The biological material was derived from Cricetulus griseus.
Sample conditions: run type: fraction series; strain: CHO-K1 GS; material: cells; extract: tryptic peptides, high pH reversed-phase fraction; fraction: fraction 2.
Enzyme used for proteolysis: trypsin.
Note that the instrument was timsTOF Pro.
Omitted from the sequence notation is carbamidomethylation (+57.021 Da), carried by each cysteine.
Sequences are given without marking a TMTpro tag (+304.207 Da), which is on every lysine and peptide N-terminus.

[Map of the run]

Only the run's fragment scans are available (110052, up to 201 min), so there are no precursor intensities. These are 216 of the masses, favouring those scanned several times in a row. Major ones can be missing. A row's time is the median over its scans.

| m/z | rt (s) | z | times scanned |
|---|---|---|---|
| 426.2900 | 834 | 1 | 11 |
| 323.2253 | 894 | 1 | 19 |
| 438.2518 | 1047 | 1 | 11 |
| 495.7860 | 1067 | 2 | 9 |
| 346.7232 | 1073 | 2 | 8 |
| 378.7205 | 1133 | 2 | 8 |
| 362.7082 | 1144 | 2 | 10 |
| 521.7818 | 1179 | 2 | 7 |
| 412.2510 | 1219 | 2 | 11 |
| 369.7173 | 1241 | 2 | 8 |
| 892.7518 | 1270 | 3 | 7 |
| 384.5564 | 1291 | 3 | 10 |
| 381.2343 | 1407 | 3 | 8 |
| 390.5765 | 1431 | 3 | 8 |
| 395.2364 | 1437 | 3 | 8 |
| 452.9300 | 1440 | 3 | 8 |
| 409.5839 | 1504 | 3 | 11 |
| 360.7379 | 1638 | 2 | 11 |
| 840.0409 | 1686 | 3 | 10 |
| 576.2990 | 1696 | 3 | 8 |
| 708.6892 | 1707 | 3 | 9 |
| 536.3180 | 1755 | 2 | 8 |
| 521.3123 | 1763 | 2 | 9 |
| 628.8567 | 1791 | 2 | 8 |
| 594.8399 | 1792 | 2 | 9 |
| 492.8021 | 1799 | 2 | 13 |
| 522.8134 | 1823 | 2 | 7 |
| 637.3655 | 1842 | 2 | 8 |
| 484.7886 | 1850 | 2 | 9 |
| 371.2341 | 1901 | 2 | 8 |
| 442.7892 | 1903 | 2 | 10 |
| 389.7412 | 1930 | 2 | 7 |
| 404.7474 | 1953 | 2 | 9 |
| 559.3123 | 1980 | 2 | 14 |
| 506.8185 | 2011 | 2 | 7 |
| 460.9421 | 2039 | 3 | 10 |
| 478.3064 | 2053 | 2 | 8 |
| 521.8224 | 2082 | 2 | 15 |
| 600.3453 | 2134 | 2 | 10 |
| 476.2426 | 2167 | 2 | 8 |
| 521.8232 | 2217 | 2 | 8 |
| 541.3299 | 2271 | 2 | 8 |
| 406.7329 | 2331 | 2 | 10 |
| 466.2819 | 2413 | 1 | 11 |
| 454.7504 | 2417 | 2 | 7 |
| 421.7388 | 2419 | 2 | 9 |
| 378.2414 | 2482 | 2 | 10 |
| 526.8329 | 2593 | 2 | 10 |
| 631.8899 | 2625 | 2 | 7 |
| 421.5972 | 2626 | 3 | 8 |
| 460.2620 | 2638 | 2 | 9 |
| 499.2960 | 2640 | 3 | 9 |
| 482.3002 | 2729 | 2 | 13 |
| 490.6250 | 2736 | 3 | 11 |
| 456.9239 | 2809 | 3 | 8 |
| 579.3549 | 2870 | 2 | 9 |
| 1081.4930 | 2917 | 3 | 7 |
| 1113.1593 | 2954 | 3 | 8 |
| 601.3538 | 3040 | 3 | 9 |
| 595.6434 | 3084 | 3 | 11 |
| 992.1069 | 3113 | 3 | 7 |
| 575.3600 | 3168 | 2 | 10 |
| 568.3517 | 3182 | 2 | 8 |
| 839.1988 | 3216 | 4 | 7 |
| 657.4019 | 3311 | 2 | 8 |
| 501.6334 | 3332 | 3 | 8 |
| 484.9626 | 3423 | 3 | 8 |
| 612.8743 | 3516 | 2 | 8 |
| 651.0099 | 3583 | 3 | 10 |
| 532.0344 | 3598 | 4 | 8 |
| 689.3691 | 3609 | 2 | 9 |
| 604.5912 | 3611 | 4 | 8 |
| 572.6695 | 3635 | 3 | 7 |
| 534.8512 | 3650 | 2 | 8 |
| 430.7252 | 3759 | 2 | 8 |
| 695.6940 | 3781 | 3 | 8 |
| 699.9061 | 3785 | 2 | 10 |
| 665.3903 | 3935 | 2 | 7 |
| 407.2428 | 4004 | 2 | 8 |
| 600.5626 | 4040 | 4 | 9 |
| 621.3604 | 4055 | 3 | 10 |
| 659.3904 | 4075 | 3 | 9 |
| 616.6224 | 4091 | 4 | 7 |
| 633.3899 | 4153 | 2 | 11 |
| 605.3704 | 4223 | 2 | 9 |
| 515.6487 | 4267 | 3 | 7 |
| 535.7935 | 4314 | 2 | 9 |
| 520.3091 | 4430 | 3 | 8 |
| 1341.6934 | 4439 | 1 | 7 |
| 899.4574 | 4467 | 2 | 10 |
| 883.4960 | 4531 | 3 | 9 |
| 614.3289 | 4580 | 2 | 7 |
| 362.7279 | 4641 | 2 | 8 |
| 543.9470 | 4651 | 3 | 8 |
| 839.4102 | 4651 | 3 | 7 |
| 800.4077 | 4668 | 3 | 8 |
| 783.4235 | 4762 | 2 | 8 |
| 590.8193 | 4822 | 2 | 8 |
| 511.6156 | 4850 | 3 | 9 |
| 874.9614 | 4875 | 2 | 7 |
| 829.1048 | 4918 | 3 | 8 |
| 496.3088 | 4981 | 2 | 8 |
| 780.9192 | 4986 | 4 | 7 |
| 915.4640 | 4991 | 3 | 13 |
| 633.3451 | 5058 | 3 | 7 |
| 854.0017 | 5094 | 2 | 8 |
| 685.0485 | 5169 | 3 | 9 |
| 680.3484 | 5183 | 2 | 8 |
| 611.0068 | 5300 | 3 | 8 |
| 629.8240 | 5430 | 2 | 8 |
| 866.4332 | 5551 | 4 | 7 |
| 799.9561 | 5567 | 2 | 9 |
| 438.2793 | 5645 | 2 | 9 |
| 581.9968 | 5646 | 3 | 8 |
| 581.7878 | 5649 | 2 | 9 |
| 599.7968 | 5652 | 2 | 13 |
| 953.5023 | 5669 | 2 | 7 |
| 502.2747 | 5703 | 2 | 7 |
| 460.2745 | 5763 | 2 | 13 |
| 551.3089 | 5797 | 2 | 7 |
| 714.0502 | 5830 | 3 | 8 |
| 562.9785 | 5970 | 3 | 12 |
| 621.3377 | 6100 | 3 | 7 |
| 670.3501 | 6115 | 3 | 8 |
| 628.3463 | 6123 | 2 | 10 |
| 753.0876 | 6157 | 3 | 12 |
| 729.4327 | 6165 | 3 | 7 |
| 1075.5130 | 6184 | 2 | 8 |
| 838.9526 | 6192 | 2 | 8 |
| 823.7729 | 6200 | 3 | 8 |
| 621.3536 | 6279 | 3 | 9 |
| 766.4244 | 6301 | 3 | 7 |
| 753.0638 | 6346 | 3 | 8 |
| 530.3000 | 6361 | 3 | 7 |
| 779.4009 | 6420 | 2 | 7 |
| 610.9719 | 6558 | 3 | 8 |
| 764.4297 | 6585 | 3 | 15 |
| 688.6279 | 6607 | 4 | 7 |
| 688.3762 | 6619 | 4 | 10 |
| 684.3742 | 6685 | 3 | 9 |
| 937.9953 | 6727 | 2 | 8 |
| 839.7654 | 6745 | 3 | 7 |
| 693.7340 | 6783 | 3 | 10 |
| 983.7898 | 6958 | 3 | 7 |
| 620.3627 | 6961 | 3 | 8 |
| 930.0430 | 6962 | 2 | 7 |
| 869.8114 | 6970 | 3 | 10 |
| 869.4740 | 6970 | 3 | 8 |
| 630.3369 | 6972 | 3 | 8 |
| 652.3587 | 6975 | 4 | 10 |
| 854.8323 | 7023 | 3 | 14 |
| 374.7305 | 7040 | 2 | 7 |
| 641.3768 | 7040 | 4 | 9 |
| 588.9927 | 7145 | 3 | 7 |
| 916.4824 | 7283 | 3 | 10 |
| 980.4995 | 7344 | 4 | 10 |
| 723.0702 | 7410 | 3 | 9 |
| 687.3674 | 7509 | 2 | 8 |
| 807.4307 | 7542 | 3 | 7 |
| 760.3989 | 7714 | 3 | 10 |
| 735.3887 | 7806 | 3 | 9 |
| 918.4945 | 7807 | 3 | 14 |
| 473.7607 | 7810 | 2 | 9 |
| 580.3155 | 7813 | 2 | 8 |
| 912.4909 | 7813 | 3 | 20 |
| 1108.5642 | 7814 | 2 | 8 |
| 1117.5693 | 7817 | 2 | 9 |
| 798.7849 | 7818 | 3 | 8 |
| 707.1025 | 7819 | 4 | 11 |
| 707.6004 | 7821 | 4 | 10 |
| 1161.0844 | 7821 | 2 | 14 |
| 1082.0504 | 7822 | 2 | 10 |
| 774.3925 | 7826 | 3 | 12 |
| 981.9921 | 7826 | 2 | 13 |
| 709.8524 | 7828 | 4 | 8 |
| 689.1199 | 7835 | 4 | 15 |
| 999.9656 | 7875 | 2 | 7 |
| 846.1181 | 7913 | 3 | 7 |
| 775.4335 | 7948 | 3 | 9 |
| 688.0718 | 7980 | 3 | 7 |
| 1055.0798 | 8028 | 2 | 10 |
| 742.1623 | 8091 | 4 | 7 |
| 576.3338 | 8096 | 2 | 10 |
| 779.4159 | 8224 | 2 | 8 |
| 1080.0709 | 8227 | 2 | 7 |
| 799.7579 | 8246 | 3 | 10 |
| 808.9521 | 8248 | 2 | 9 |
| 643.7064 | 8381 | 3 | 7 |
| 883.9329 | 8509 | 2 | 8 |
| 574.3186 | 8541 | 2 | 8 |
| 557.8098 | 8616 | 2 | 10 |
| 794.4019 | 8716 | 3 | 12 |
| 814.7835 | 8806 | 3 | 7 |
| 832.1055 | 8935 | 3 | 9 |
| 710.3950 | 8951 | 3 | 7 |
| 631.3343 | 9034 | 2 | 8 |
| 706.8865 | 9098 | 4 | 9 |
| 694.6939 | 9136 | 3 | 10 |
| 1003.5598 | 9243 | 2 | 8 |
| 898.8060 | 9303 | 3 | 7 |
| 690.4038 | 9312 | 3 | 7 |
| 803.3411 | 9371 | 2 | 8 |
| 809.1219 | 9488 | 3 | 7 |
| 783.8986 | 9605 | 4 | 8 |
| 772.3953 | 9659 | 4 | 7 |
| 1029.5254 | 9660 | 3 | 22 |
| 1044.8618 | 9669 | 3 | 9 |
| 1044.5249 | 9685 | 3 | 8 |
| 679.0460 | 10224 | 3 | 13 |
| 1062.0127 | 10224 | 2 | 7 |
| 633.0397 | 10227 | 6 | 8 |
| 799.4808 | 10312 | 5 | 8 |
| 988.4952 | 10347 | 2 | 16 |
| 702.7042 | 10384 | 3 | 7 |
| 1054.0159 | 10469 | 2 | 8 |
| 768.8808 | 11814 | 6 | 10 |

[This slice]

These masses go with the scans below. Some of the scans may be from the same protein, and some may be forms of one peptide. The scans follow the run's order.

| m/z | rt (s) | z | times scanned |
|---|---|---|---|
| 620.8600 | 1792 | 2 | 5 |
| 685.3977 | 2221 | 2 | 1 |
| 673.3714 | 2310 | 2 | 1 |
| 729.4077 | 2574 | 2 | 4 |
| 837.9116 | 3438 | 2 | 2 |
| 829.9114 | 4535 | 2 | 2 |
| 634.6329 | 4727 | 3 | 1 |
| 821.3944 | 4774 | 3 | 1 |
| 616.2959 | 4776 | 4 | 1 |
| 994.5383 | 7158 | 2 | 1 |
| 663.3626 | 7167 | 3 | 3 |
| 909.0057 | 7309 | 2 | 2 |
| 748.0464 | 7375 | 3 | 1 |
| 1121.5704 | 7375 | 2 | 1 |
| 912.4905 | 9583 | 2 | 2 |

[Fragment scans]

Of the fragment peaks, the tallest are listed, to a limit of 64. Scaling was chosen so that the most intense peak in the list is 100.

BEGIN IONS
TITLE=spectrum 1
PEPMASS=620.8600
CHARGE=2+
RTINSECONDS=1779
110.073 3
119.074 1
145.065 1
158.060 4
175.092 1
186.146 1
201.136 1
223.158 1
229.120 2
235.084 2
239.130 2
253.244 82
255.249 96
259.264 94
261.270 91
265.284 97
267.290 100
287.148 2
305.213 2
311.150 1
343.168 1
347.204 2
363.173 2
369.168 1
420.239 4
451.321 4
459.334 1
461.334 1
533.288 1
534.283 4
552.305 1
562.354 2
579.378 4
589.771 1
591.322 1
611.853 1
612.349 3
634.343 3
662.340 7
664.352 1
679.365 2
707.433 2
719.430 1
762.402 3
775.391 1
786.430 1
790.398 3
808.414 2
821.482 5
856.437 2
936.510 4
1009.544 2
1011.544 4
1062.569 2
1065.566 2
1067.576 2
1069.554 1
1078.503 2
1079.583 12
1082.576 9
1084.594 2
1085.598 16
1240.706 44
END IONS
Fragment ions: none
Top candidate: unknown

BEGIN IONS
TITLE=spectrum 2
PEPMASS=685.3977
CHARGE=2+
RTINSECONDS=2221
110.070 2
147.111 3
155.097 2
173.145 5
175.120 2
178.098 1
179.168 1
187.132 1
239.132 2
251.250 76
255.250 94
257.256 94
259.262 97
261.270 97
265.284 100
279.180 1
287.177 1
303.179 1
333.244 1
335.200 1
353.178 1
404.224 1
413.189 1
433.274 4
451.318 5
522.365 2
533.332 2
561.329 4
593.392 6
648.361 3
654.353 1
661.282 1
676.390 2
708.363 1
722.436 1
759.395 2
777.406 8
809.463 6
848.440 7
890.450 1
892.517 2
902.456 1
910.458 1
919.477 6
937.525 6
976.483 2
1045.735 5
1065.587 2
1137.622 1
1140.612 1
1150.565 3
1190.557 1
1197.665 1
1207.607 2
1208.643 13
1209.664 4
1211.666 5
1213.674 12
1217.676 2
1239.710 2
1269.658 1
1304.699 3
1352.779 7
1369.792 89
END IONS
Fragment ions:
ion	m/z
y1 +K	451.318
y3 +AA	593.392
y4 +E	722.436
y5 +S	809.463
y6 +Q	937.525
b1 +Q	433.274
b2 +Q	561.329
b3 +S	648.361
b4 +E	777.406
b5 +A	848.440
b6 +A	919.477
b4-H2O	759.395
b6-NH3	902.456
a2	533.332
p-H2O++	676.390
p	1369.792
Top candidate: QQSEAAK (0.90)
Protein: Ankyrin repeat and MYND domain-containing protein 2 (Ankmy2, G3HXA1)

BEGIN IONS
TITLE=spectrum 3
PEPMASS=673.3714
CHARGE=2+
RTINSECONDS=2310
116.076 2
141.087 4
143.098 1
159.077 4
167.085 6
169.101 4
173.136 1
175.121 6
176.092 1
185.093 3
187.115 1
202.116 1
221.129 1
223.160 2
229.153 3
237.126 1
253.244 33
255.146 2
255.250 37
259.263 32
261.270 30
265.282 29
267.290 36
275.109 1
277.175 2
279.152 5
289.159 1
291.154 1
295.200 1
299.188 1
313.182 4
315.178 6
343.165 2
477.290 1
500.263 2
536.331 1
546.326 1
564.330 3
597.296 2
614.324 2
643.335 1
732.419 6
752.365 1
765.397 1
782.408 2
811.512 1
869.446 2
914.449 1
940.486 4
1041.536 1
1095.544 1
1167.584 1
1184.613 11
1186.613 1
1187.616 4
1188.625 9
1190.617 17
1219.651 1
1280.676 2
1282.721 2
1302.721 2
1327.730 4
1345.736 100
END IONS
Fragment ions:
ion	m/z
y1 +R	175.121
y6	614.324
y8 +PA	782.408
y9 +S	869.446
y10 +A	940.486
b3 +TAS	564.330
b5 +PA	732.419
y2-NH3	255.146
y6-NH3	597.296
y8-NH3	765.397
b3-H2O	546.326
a3	536.331
p	1345.736
Top candidate: TASPAPSSAPR (0.85)
Protein: PDZ and LIM domain 1 (elfin) (Pdlim1, G3HXY1)

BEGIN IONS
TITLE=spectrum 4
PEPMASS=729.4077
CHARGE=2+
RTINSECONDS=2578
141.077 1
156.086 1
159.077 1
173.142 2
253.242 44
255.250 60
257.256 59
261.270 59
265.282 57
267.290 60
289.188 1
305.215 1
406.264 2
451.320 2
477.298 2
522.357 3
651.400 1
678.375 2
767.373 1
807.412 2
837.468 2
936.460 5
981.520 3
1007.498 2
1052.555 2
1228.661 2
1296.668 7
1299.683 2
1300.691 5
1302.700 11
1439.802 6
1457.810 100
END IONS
Fragment ions:
ion	m/z
y1 +K	451.320
y2 +A	522.357
y3 +E	651.400
y5 +GE	837.468
y7 +GS	981.520
y8 +A	1052.555
b1 +T	406.264
b2 +A	477.298
b5 +GSG	678.375
b6 +E	807.412
b7 +E	936.460
b8 +A	1007.498
p	1457.810
cleaved tag	305.215
Top candidate: TAGSGEEAK (0.90)
Protein: PDZ and LIM domain 1 (elfin) (Pdlim1, G3HXY1)

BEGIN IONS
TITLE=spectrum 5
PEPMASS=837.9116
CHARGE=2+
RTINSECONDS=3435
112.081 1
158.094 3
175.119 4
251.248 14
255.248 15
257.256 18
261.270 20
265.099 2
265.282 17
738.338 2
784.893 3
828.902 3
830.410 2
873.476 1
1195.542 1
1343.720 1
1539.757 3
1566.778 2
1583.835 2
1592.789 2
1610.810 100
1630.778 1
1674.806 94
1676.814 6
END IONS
Fragment ions:
ion	m/z
y1 +R	175.119
b4	738.338
y1-NH3	158.094
y8-CH4SO	873.476
b8-H2O	1195.542
p-H2O++	828.902
p	1674.806
Top candidate: GCTDNM(+15.99)TLTVSR (0.60)
Protein: PDZ and LIM domain 1 (elfin) (Pdlim1, G3HXY1), if the peptide is right

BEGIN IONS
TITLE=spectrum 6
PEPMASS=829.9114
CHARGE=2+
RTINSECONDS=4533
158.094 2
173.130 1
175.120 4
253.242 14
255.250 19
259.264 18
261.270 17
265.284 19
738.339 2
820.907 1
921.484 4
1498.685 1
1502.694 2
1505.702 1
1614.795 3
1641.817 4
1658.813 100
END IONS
Fragment ions:
ion	m/z
y1 +R	175.120
y8	921.484
b4	738.339
y1-NH3	158.094
p-H2O++	820.907
p	1658.813
Top candidate: GCTDNMTLTVSR (0.60)
Protein: PDZ and LIM domain 1 (elfin) (Pdlim1, G3HXY1), if the peptide is right

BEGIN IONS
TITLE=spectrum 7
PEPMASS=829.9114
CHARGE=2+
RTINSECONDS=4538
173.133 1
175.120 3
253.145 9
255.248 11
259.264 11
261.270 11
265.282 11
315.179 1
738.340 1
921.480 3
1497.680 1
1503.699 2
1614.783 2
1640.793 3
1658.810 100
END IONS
Fragment ions:
ion	m/z
y1 +R	175.120
y8	921.480
b4	738.340
p	1658.810
Top candidate: GCTDNMTLTVSR (0.60)
Protein: PDZ and LIM domain 1 (elfin) (Pdlim1, G3HXY1), if the peptide is right

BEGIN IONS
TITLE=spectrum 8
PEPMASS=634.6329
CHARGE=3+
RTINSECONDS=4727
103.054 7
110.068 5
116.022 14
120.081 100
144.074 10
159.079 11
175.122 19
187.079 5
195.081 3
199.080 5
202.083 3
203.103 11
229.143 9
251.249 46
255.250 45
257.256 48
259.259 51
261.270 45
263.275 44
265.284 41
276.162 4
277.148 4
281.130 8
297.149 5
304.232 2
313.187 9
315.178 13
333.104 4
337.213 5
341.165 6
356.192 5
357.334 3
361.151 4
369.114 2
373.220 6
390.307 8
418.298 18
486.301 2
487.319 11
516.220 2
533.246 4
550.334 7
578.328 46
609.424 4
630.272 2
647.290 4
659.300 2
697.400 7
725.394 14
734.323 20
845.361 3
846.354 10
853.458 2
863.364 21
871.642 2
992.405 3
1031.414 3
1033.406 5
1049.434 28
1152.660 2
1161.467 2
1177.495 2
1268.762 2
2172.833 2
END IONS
Fragment ions:
ion	m/z
y1 +R	175.122
y2 +T	276.162
y3 +P	373.220
y4 +C	533.246
y5 +N	647.290
y6 +S	734.323
y7 +E	863.364
y8 +E	992.405
y9 +G	1049.434
y10 +Q	1177.495
b1 +I	418.298
b2 +C	578.328
b3 +F	725.394
b4 +Q	853.458
y3-NH3	356.192
y4-NH3	516.220
y5-NH3	630.272
y7-H2O	845.361
y7-NH3	846.354
y9-H2O	1031.414
a1	390.307
a2	550.334
a3	697.400
SN internal	202.083
Imm-F	120.081
Top candidate: ICFQGEESNCPTR (0.99)
Protein: CCHC-type domain-containing protein (A0A8C2LWM3)

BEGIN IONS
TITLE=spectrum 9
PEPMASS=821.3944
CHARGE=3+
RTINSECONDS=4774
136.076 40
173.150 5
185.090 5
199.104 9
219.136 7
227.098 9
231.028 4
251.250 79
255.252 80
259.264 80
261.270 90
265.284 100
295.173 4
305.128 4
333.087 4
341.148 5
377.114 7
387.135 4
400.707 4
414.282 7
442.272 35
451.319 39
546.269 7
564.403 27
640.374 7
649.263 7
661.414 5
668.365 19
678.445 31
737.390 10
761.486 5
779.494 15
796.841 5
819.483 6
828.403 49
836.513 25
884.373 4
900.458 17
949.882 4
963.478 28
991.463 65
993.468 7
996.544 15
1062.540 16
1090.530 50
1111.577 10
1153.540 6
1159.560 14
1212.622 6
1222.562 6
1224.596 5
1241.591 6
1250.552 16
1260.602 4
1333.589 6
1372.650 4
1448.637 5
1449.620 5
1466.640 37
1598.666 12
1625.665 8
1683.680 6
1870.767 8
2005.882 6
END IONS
Fragment ions:
ion	m/z
y1 +K	451.319
y2 +L	564.403
y3 +N	678.445
y4 +T	779.494
y5 +G	836.513
y6 +C	996.544
y7 +D	1111.577
y8 +T	1212.622
y9 +C	1372.650
b1 +H	442.272
b3 +PE	668.365
b4 +C	828.403
b5 +Y	991.463
b6 +V	1090.530
b7 +C	1250.552
b9 +TD	1466.640
b11 +CG	1683.680
b13++ +TN	949.882
y3-NH3	661.414
y4-H2O	761.486
y5-NH3	819.483
b8-H2O	1333.589
b9-H2O	1448.637
a1	414.282
a3	640.374
a6	1062.540
a7	1222.562
DCG internal	333.087
CTD internal	377.114
PEC internal	387.135
PECYV internal	649.263
Imm-Y	136.076
Top candidate: HPECYVCTDCGTNLK (0.99)
Protein: PDZ and LIM domain 1 (elfin) (Pdlim1, G3HXY1)

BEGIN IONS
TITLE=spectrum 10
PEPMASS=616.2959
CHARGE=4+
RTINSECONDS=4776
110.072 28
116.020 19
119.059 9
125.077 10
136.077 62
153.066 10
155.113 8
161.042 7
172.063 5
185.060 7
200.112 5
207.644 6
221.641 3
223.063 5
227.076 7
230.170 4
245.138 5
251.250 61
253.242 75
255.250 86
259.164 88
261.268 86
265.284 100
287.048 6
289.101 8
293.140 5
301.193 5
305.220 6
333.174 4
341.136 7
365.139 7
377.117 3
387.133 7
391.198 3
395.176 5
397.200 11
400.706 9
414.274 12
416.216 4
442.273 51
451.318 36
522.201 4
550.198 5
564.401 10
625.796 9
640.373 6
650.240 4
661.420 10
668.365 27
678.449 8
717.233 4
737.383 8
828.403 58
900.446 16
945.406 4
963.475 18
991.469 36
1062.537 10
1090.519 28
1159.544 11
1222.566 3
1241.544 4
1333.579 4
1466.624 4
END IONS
Same neutral mass as scan 9, in a different charge state and at about the same time. Recurring here: scan 9's b3, b4, b5, b6, b9, y1, y2 and y3.
Fragment ions:
ion	m/z
y1 +K	451.318
y2 +L	564.401
y3 +N	678.449
b1 +H	442.273
b1++	221.641
b3 +PE	668.365
b4 +C	828.403
b5 +Y	991.469
b6 +V	1090.519
b7++ +C	625.796
b9 +TD	1466.624
y3-NH3	661.420
b8-H2O	1333.579
a1	414.274
a3	640.373
a6	1062.537
PEC internal	387.133
PECY internal	550.198
Imm-H	110.072
Imm-Y	136.077
Top candidate: HPECYVCTDCGTNLK (0.99)
Protein: PDZ and LIM domain 1 (elfin) (Pdlim1, G3HXY1)

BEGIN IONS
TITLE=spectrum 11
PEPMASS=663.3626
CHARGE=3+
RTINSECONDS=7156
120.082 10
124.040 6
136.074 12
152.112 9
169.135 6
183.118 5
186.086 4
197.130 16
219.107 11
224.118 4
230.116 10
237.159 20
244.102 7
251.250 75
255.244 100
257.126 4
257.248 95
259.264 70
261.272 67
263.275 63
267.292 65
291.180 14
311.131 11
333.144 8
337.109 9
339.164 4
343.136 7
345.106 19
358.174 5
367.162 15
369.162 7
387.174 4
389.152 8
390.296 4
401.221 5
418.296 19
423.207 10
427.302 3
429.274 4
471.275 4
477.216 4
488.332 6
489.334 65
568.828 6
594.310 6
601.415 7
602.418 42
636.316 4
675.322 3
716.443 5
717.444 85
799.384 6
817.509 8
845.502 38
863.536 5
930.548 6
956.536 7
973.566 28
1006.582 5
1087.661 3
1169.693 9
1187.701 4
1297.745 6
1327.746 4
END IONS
Fragment ions:
ion	m/z
b1 +L	418.296
b2 +A	489.334
b3 +I	602.418
b4 +D	717.444
b5 +Q	845.502
b6 +Q	973.566
b8 +LT	1187.701
b6-NH3	956.536
b9-H2O	1297.745
a5	817.509
TQQ internal	358.174
Top candidate: LAIDQQLTQQQLNGN (0.99)
Protein: PHD finger protein 6 (Phf6, G3HGI3)

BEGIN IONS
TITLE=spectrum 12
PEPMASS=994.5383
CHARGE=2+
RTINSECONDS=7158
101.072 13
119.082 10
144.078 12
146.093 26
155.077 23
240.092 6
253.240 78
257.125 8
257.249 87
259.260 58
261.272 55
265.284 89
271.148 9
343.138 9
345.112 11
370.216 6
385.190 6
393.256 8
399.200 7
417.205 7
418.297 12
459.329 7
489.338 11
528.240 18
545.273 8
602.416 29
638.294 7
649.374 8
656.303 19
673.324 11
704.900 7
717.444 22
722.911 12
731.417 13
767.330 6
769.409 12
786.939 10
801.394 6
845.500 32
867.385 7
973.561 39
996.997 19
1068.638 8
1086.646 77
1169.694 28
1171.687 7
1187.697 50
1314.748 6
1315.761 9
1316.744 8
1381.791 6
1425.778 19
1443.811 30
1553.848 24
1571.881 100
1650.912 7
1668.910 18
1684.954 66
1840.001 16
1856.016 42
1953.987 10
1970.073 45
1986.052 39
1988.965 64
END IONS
The same neutral mass as scan 11, in a different charge state and at about the same time. The peaks in common include scan 11's b1, b2, b3, b4, b5, b6 and b8.
Fragment ions:
ion	m/z
y4	417.205
y5 +Q	545.273
y6 +Q	673.324
y7 +Q	801.394
b1 +L	418.297
b2 +A	489.338
b3 +I	602.416
b4 +D	717.444
b5 +Q	845.500
b6 +Q	973.561
b7 +L	1086.646
b8 +T	1187.697
b9 +Q	1315.761
b10 +Q	1443.811
b11 +Q	1571.881
b12 +L	1684.954
b14 +NG	1856.016
y4-H2O	399.200
y5-NH3	528.240
y6-NH3	656.303
b7-H2O	1068.638
b8-H2O	1169.694
b10-H2O	1425.778
b11-H2O	1553.848
QQ internal	257.125
Imm-Q	101.072
Top candidate: LAIDQQLTQQQLNGN (0.99)
Protein: PHD finger protein 6 (Phf6, G3HGI3)

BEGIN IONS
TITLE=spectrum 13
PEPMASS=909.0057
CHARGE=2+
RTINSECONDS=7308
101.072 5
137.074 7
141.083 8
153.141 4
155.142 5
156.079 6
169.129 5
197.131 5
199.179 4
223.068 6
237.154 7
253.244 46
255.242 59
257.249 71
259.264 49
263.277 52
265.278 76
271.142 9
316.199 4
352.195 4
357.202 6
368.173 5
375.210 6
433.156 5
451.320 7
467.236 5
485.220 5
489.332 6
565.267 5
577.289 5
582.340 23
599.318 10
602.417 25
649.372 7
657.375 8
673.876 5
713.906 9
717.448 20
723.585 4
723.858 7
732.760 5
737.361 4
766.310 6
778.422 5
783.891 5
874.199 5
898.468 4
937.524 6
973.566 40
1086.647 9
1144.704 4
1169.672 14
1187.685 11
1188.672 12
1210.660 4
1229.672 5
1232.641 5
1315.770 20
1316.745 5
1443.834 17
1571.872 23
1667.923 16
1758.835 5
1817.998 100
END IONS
Against scan 12, the neutral mass is about 171.07 Da lighter. The peaks in common include that scan's b3, b4, b6, b7, b8, b9, b10 and b11.
Fragment ions:
ion	m/z
b2 +LA	489.332
b3 +I	602.417
b4 +D	717.448
b6 +QQ	973.566
b7 +L	1086.647
b8 +T	1187.685
b9 +Q	1315.770
b10 +Q	1443.834
b11 +Q	1571.872
b8-H2O	1169.672
b12-NH3	1667.923
Imm-Q	101.072
Top candidate: LAIDQQLTQQQLN (0.99)
Protein: PHD finger protein 6 (Phf6, G3HGI3)

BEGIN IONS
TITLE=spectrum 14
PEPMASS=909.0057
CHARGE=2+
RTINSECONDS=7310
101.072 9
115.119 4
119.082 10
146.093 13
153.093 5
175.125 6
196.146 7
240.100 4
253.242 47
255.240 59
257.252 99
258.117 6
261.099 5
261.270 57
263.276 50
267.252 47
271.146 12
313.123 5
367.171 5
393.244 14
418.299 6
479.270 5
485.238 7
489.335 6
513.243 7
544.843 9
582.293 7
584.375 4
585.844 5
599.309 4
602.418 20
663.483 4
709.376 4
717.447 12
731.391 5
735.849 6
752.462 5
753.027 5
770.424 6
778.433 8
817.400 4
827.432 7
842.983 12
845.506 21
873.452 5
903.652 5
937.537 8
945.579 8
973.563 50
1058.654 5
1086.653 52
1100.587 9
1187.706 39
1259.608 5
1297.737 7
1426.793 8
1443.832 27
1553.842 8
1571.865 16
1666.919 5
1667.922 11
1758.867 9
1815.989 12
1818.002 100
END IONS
The same precursor as scan 13 and at about the same time. Shared peaks include scan 13's b2, b3, b4, b6, b7, b8, b10 and b11.
Fragment ions:
ion	m/z
y9	1100.587
b1 +L	418.299
b2 +A	489.335
b3 +I	602.418
b4 +D	717.447
b5 +Q	845.506
b6 +Q	973.563
b7 +L	1086.653
b8 +T	1187.706
b10 +QQ	1443.832
b11 +Q	1571.865
y4-NH3	485.238
y7-NH3	827.432
b9-H2O	1297.737
b10-NH3	1426.793
b11-H2O	1553.842
b12-H2O	1666.919
b12-NH3	1667.922
a7	1058.654
Imm-Q	101.072
Top candidate: LAIDQQLTQQQLN (0.99)
Protein: PHD finger protein 6 (Phf6, G3HGI3)

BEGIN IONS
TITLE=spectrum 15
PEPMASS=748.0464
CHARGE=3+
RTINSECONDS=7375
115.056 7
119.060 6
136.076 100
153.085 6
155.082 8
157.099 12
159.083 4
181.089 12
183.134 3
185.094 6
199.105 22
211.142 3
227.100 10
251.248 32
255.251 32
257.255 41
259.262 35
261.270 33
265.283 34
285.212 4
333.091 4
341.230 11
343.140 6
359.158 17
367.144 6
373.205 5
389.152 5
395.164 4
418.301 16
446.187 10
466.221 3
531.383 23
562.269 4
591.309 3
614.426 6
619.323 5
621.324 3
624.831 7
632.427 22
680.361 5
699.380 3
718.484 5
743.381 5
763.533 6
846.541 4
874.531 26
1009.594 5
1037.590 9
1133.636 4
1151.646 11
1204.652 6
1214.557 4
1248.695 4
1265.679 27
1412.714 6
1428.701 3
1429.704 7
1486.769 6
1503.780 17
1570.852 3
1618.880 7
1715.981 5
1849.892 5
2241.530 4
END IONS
Fragment ions:
ion	m/z
y3 +PEN	359.158
y4 +S	446.187
b1 +I	418.301
b2 +I	531.383
b3 +T	632.427
b5 +NQ	874.531
b6 +Y	1037.590
b7 +N	1151.646
b8 +N	1265.679
b3-H2O	614.426
b7-H2O	1133.636
b11-NH3	1503.780
a5	846.541
a6	1009.594
Imm-Y	136.076
Top candidate: IITNQYNNPTGLYSPEN (0.99)
Protein: PDZ and LIM domain 1 (elfin) (Pdlim1, G3HXY1)

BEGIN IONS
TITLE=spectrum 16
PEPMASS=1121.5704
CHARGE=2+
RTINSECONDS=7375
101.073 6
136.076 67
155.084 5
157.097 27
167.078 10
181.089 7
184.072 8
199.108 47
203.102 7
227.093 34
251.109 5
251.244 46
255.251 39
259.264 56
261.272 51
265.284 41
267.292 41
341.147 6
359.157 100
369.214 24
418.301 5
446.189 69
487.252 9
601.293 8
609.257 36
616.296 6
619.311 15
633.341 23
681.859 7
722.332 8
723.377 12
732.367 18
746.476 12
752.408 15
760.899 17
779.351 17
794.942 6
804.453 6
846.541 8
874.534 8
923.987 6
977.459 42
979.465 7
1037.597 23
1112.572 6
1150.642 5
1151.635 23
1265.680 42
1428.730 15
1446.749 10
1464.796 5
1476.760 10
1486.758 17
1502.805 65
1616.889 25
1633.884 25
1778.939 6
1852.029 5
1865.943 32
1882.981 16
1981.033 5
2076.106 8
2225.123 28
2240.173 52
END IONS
Same neutral mass as scan 15, at another charge and at about the same time. Recurring here: that scan's b1, b5, b6, b7, b8, y3 and y4.
Fragment ions:
ion	m/z
y3 +PEN	359.157
y4 +S	446.189
y5 +Y	609.257
y6 +L	722.332
y7 +G	779.351
y9 +PT	977.459
b1 +I	418.301
b4 +ITN	746.476
b5 +Q	874.534
b6 +Y	1037.597
b7 +N	1151.635
b8 +N	1265.680
b12	1633.884
b15 +YSP	1981.033
y3-H2O	341.147
b10-NH3	1446.749
b11-H2O	1502.805
b12-NH3	1616.889
b13-H2O	1778.939
a5	846.541
p-H2O++	1112.572
PT internal	199.108
PTGL internal	369.214
PTGLYS internal	619.311
Imm-Y	136.076
Top candidate: IITNQYNNPTGLYSPEN (0.99)
Protein: PDZ and LIM domain 1 (elfin) (Pdlim1, G3HXY1)

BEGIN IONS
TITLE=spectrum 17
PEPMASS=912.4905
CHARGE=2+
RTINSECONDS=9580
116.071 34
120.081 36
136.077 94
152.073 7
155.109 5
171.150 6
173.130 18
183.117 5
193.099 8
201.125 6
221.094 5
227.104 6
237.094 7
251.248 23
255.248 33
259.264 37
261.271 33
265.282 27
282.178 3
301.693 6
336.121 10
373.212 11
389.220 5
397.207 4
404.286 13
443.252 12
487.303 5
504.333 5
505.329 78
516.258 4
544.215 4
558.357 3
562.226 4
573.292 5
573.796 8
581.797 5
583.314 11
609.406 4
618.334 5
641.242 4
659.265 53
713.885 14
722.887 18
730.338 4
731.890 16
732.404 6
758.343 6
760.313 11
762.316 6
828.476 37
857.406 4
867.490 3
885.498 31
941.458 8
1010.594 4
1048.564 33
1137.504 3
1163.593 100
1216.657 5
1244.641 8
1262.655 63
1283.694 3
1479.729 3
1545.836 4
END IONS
Fragment ions:
ion	m/z
y1 +P	116.071
b1 +V	404.286
b2 +T	505.329
b5 +PPE	828.476
b6 +G	885.498
b7 +Y	1048.564
b8 +D	1163.593
b9 +V	1262.655
b6-H2O	867.490
b9-H2O	1244.641
VT-CO internal	173.130
GY-CO internal	193.099
VT internal	201.125
GY internal	221.094
PE internal	227.104
GYD internal	336.121
PPEGYD internal	659.265
Imm-F	120.081
Imm-Y	136.077
Top candidate: VTPPEGYDVVTVFP (0.99)
Protein: PDZ and LIM domain 1 (elfin) (Pdlim1, G3HXY1)

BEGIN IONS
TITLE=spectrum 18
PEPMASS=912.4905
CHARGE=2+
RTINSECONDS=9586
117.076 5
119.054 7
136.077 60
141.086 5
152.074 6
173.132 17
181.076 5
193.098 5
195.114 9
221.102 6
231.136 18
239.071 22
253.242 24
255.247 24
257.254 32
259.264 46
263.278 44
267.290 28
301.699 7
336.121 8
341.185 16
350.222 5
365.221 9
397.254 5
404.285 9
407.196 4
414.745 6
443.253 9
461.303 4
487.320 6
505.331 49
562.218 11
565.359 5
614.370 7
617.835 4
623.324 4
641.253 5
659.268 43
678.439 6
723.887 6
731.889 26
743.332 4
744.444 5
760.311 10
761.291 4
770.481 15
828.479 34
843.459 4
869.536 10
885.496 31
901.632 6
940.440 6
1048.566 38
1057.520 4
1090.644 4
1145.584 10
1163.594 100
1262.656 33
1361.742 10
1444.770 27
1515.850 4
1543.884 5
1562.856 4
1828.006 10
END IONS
Same precursor as scan 17 and at about the same time. The peaks in common include that scan's b1, b2, b5, b6, b7, b8 and b9.
Fragment ions:
ion	m/z
b1 +V	404.285
b2 +T	505.331
b5 +PPE	828.479
b6 +G	885.496
b7 +Y	1048.566
b8 +D	1163.594
b9 +V	1262.656
b10 +V	1361.742
b2-H2O	487.320
b8-H2O	1145.584
b11-H2O	1444.770
PP internal	195.114
GYD internal	336.121
PEGYD internal	562.218
PPEGYD internal	659.268
Imm-Y	136.077
Top candidate: VTPPEGYDVVTVFP (0.99)
Protein: PDZ and LIM domain 1 (elfin) (Pdlim1, G3HXY1)

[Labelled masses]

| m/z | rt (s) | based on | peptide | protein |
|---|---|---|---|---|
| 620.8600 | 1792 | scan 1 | unknown | - |
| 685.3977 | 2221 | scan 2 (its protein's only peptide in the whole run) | QQSEAAK | Ankmy2 (rests on one peptide) |
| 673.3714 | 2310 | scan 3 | TASPAPSSAPR | Pdlim1 |
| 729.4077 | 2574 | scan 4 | TAGSGEEAK | Pdlim1 |
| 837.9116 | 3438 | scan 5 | GCTDNM(+15.99)TLTVSR (uncertain) | Pdlim1, if the peptide is right |
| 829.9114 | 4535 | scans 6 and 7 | GCTDNMTLTVSR (uncertain) | Pdlim1, if the peptide is right |
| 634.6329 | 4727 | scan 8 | ICFQGEESNCPTR | CCHC-type domain-containing protein (A0A8C2LWM3) |
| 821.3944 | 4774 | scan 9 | HPECYVCTDCGTNLK | Pdlim1 |
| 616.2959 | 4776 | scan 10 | HPECYVCTDCGTNLK | Pdlim1 |
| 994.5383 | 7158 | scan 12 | LAIDQQLTQQQLNGN | Phf6 |
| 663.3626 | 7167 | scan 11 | LAIDQQLTQQQLNGN | Phf6 |
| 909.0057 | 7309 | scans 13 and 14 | LAIDQQLTQQQLN | Phf6 |
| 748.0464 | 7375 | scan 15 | IITNQYNNPTGLYSPEN | Pdlim1 |
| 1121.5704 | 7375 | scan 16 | IITNQYNNPTGLYSPEN | Pdlim1 |
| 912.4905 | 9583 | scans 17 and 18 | VTPPEGYDVVTVFP | Pdlim1 |

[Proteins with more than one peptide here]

- Scans 3, 4, 9, 10, 15, 16, 17 and 18: 5 peptides of PDZ and LIM domain 1 (elfin) (Pdlim1, G3HXY1). These scans cover residues 128-155, 167-175, 280-294 and 315-328 of its 329 residues. Scans 5, 6 and 7 may belong here too.
- Scans 11, 12, 13 and 14: 2 peptides of PHD finger protein 6 (Phf6, G3HGI3). These scans cover residues 350-364 of its 364 residues.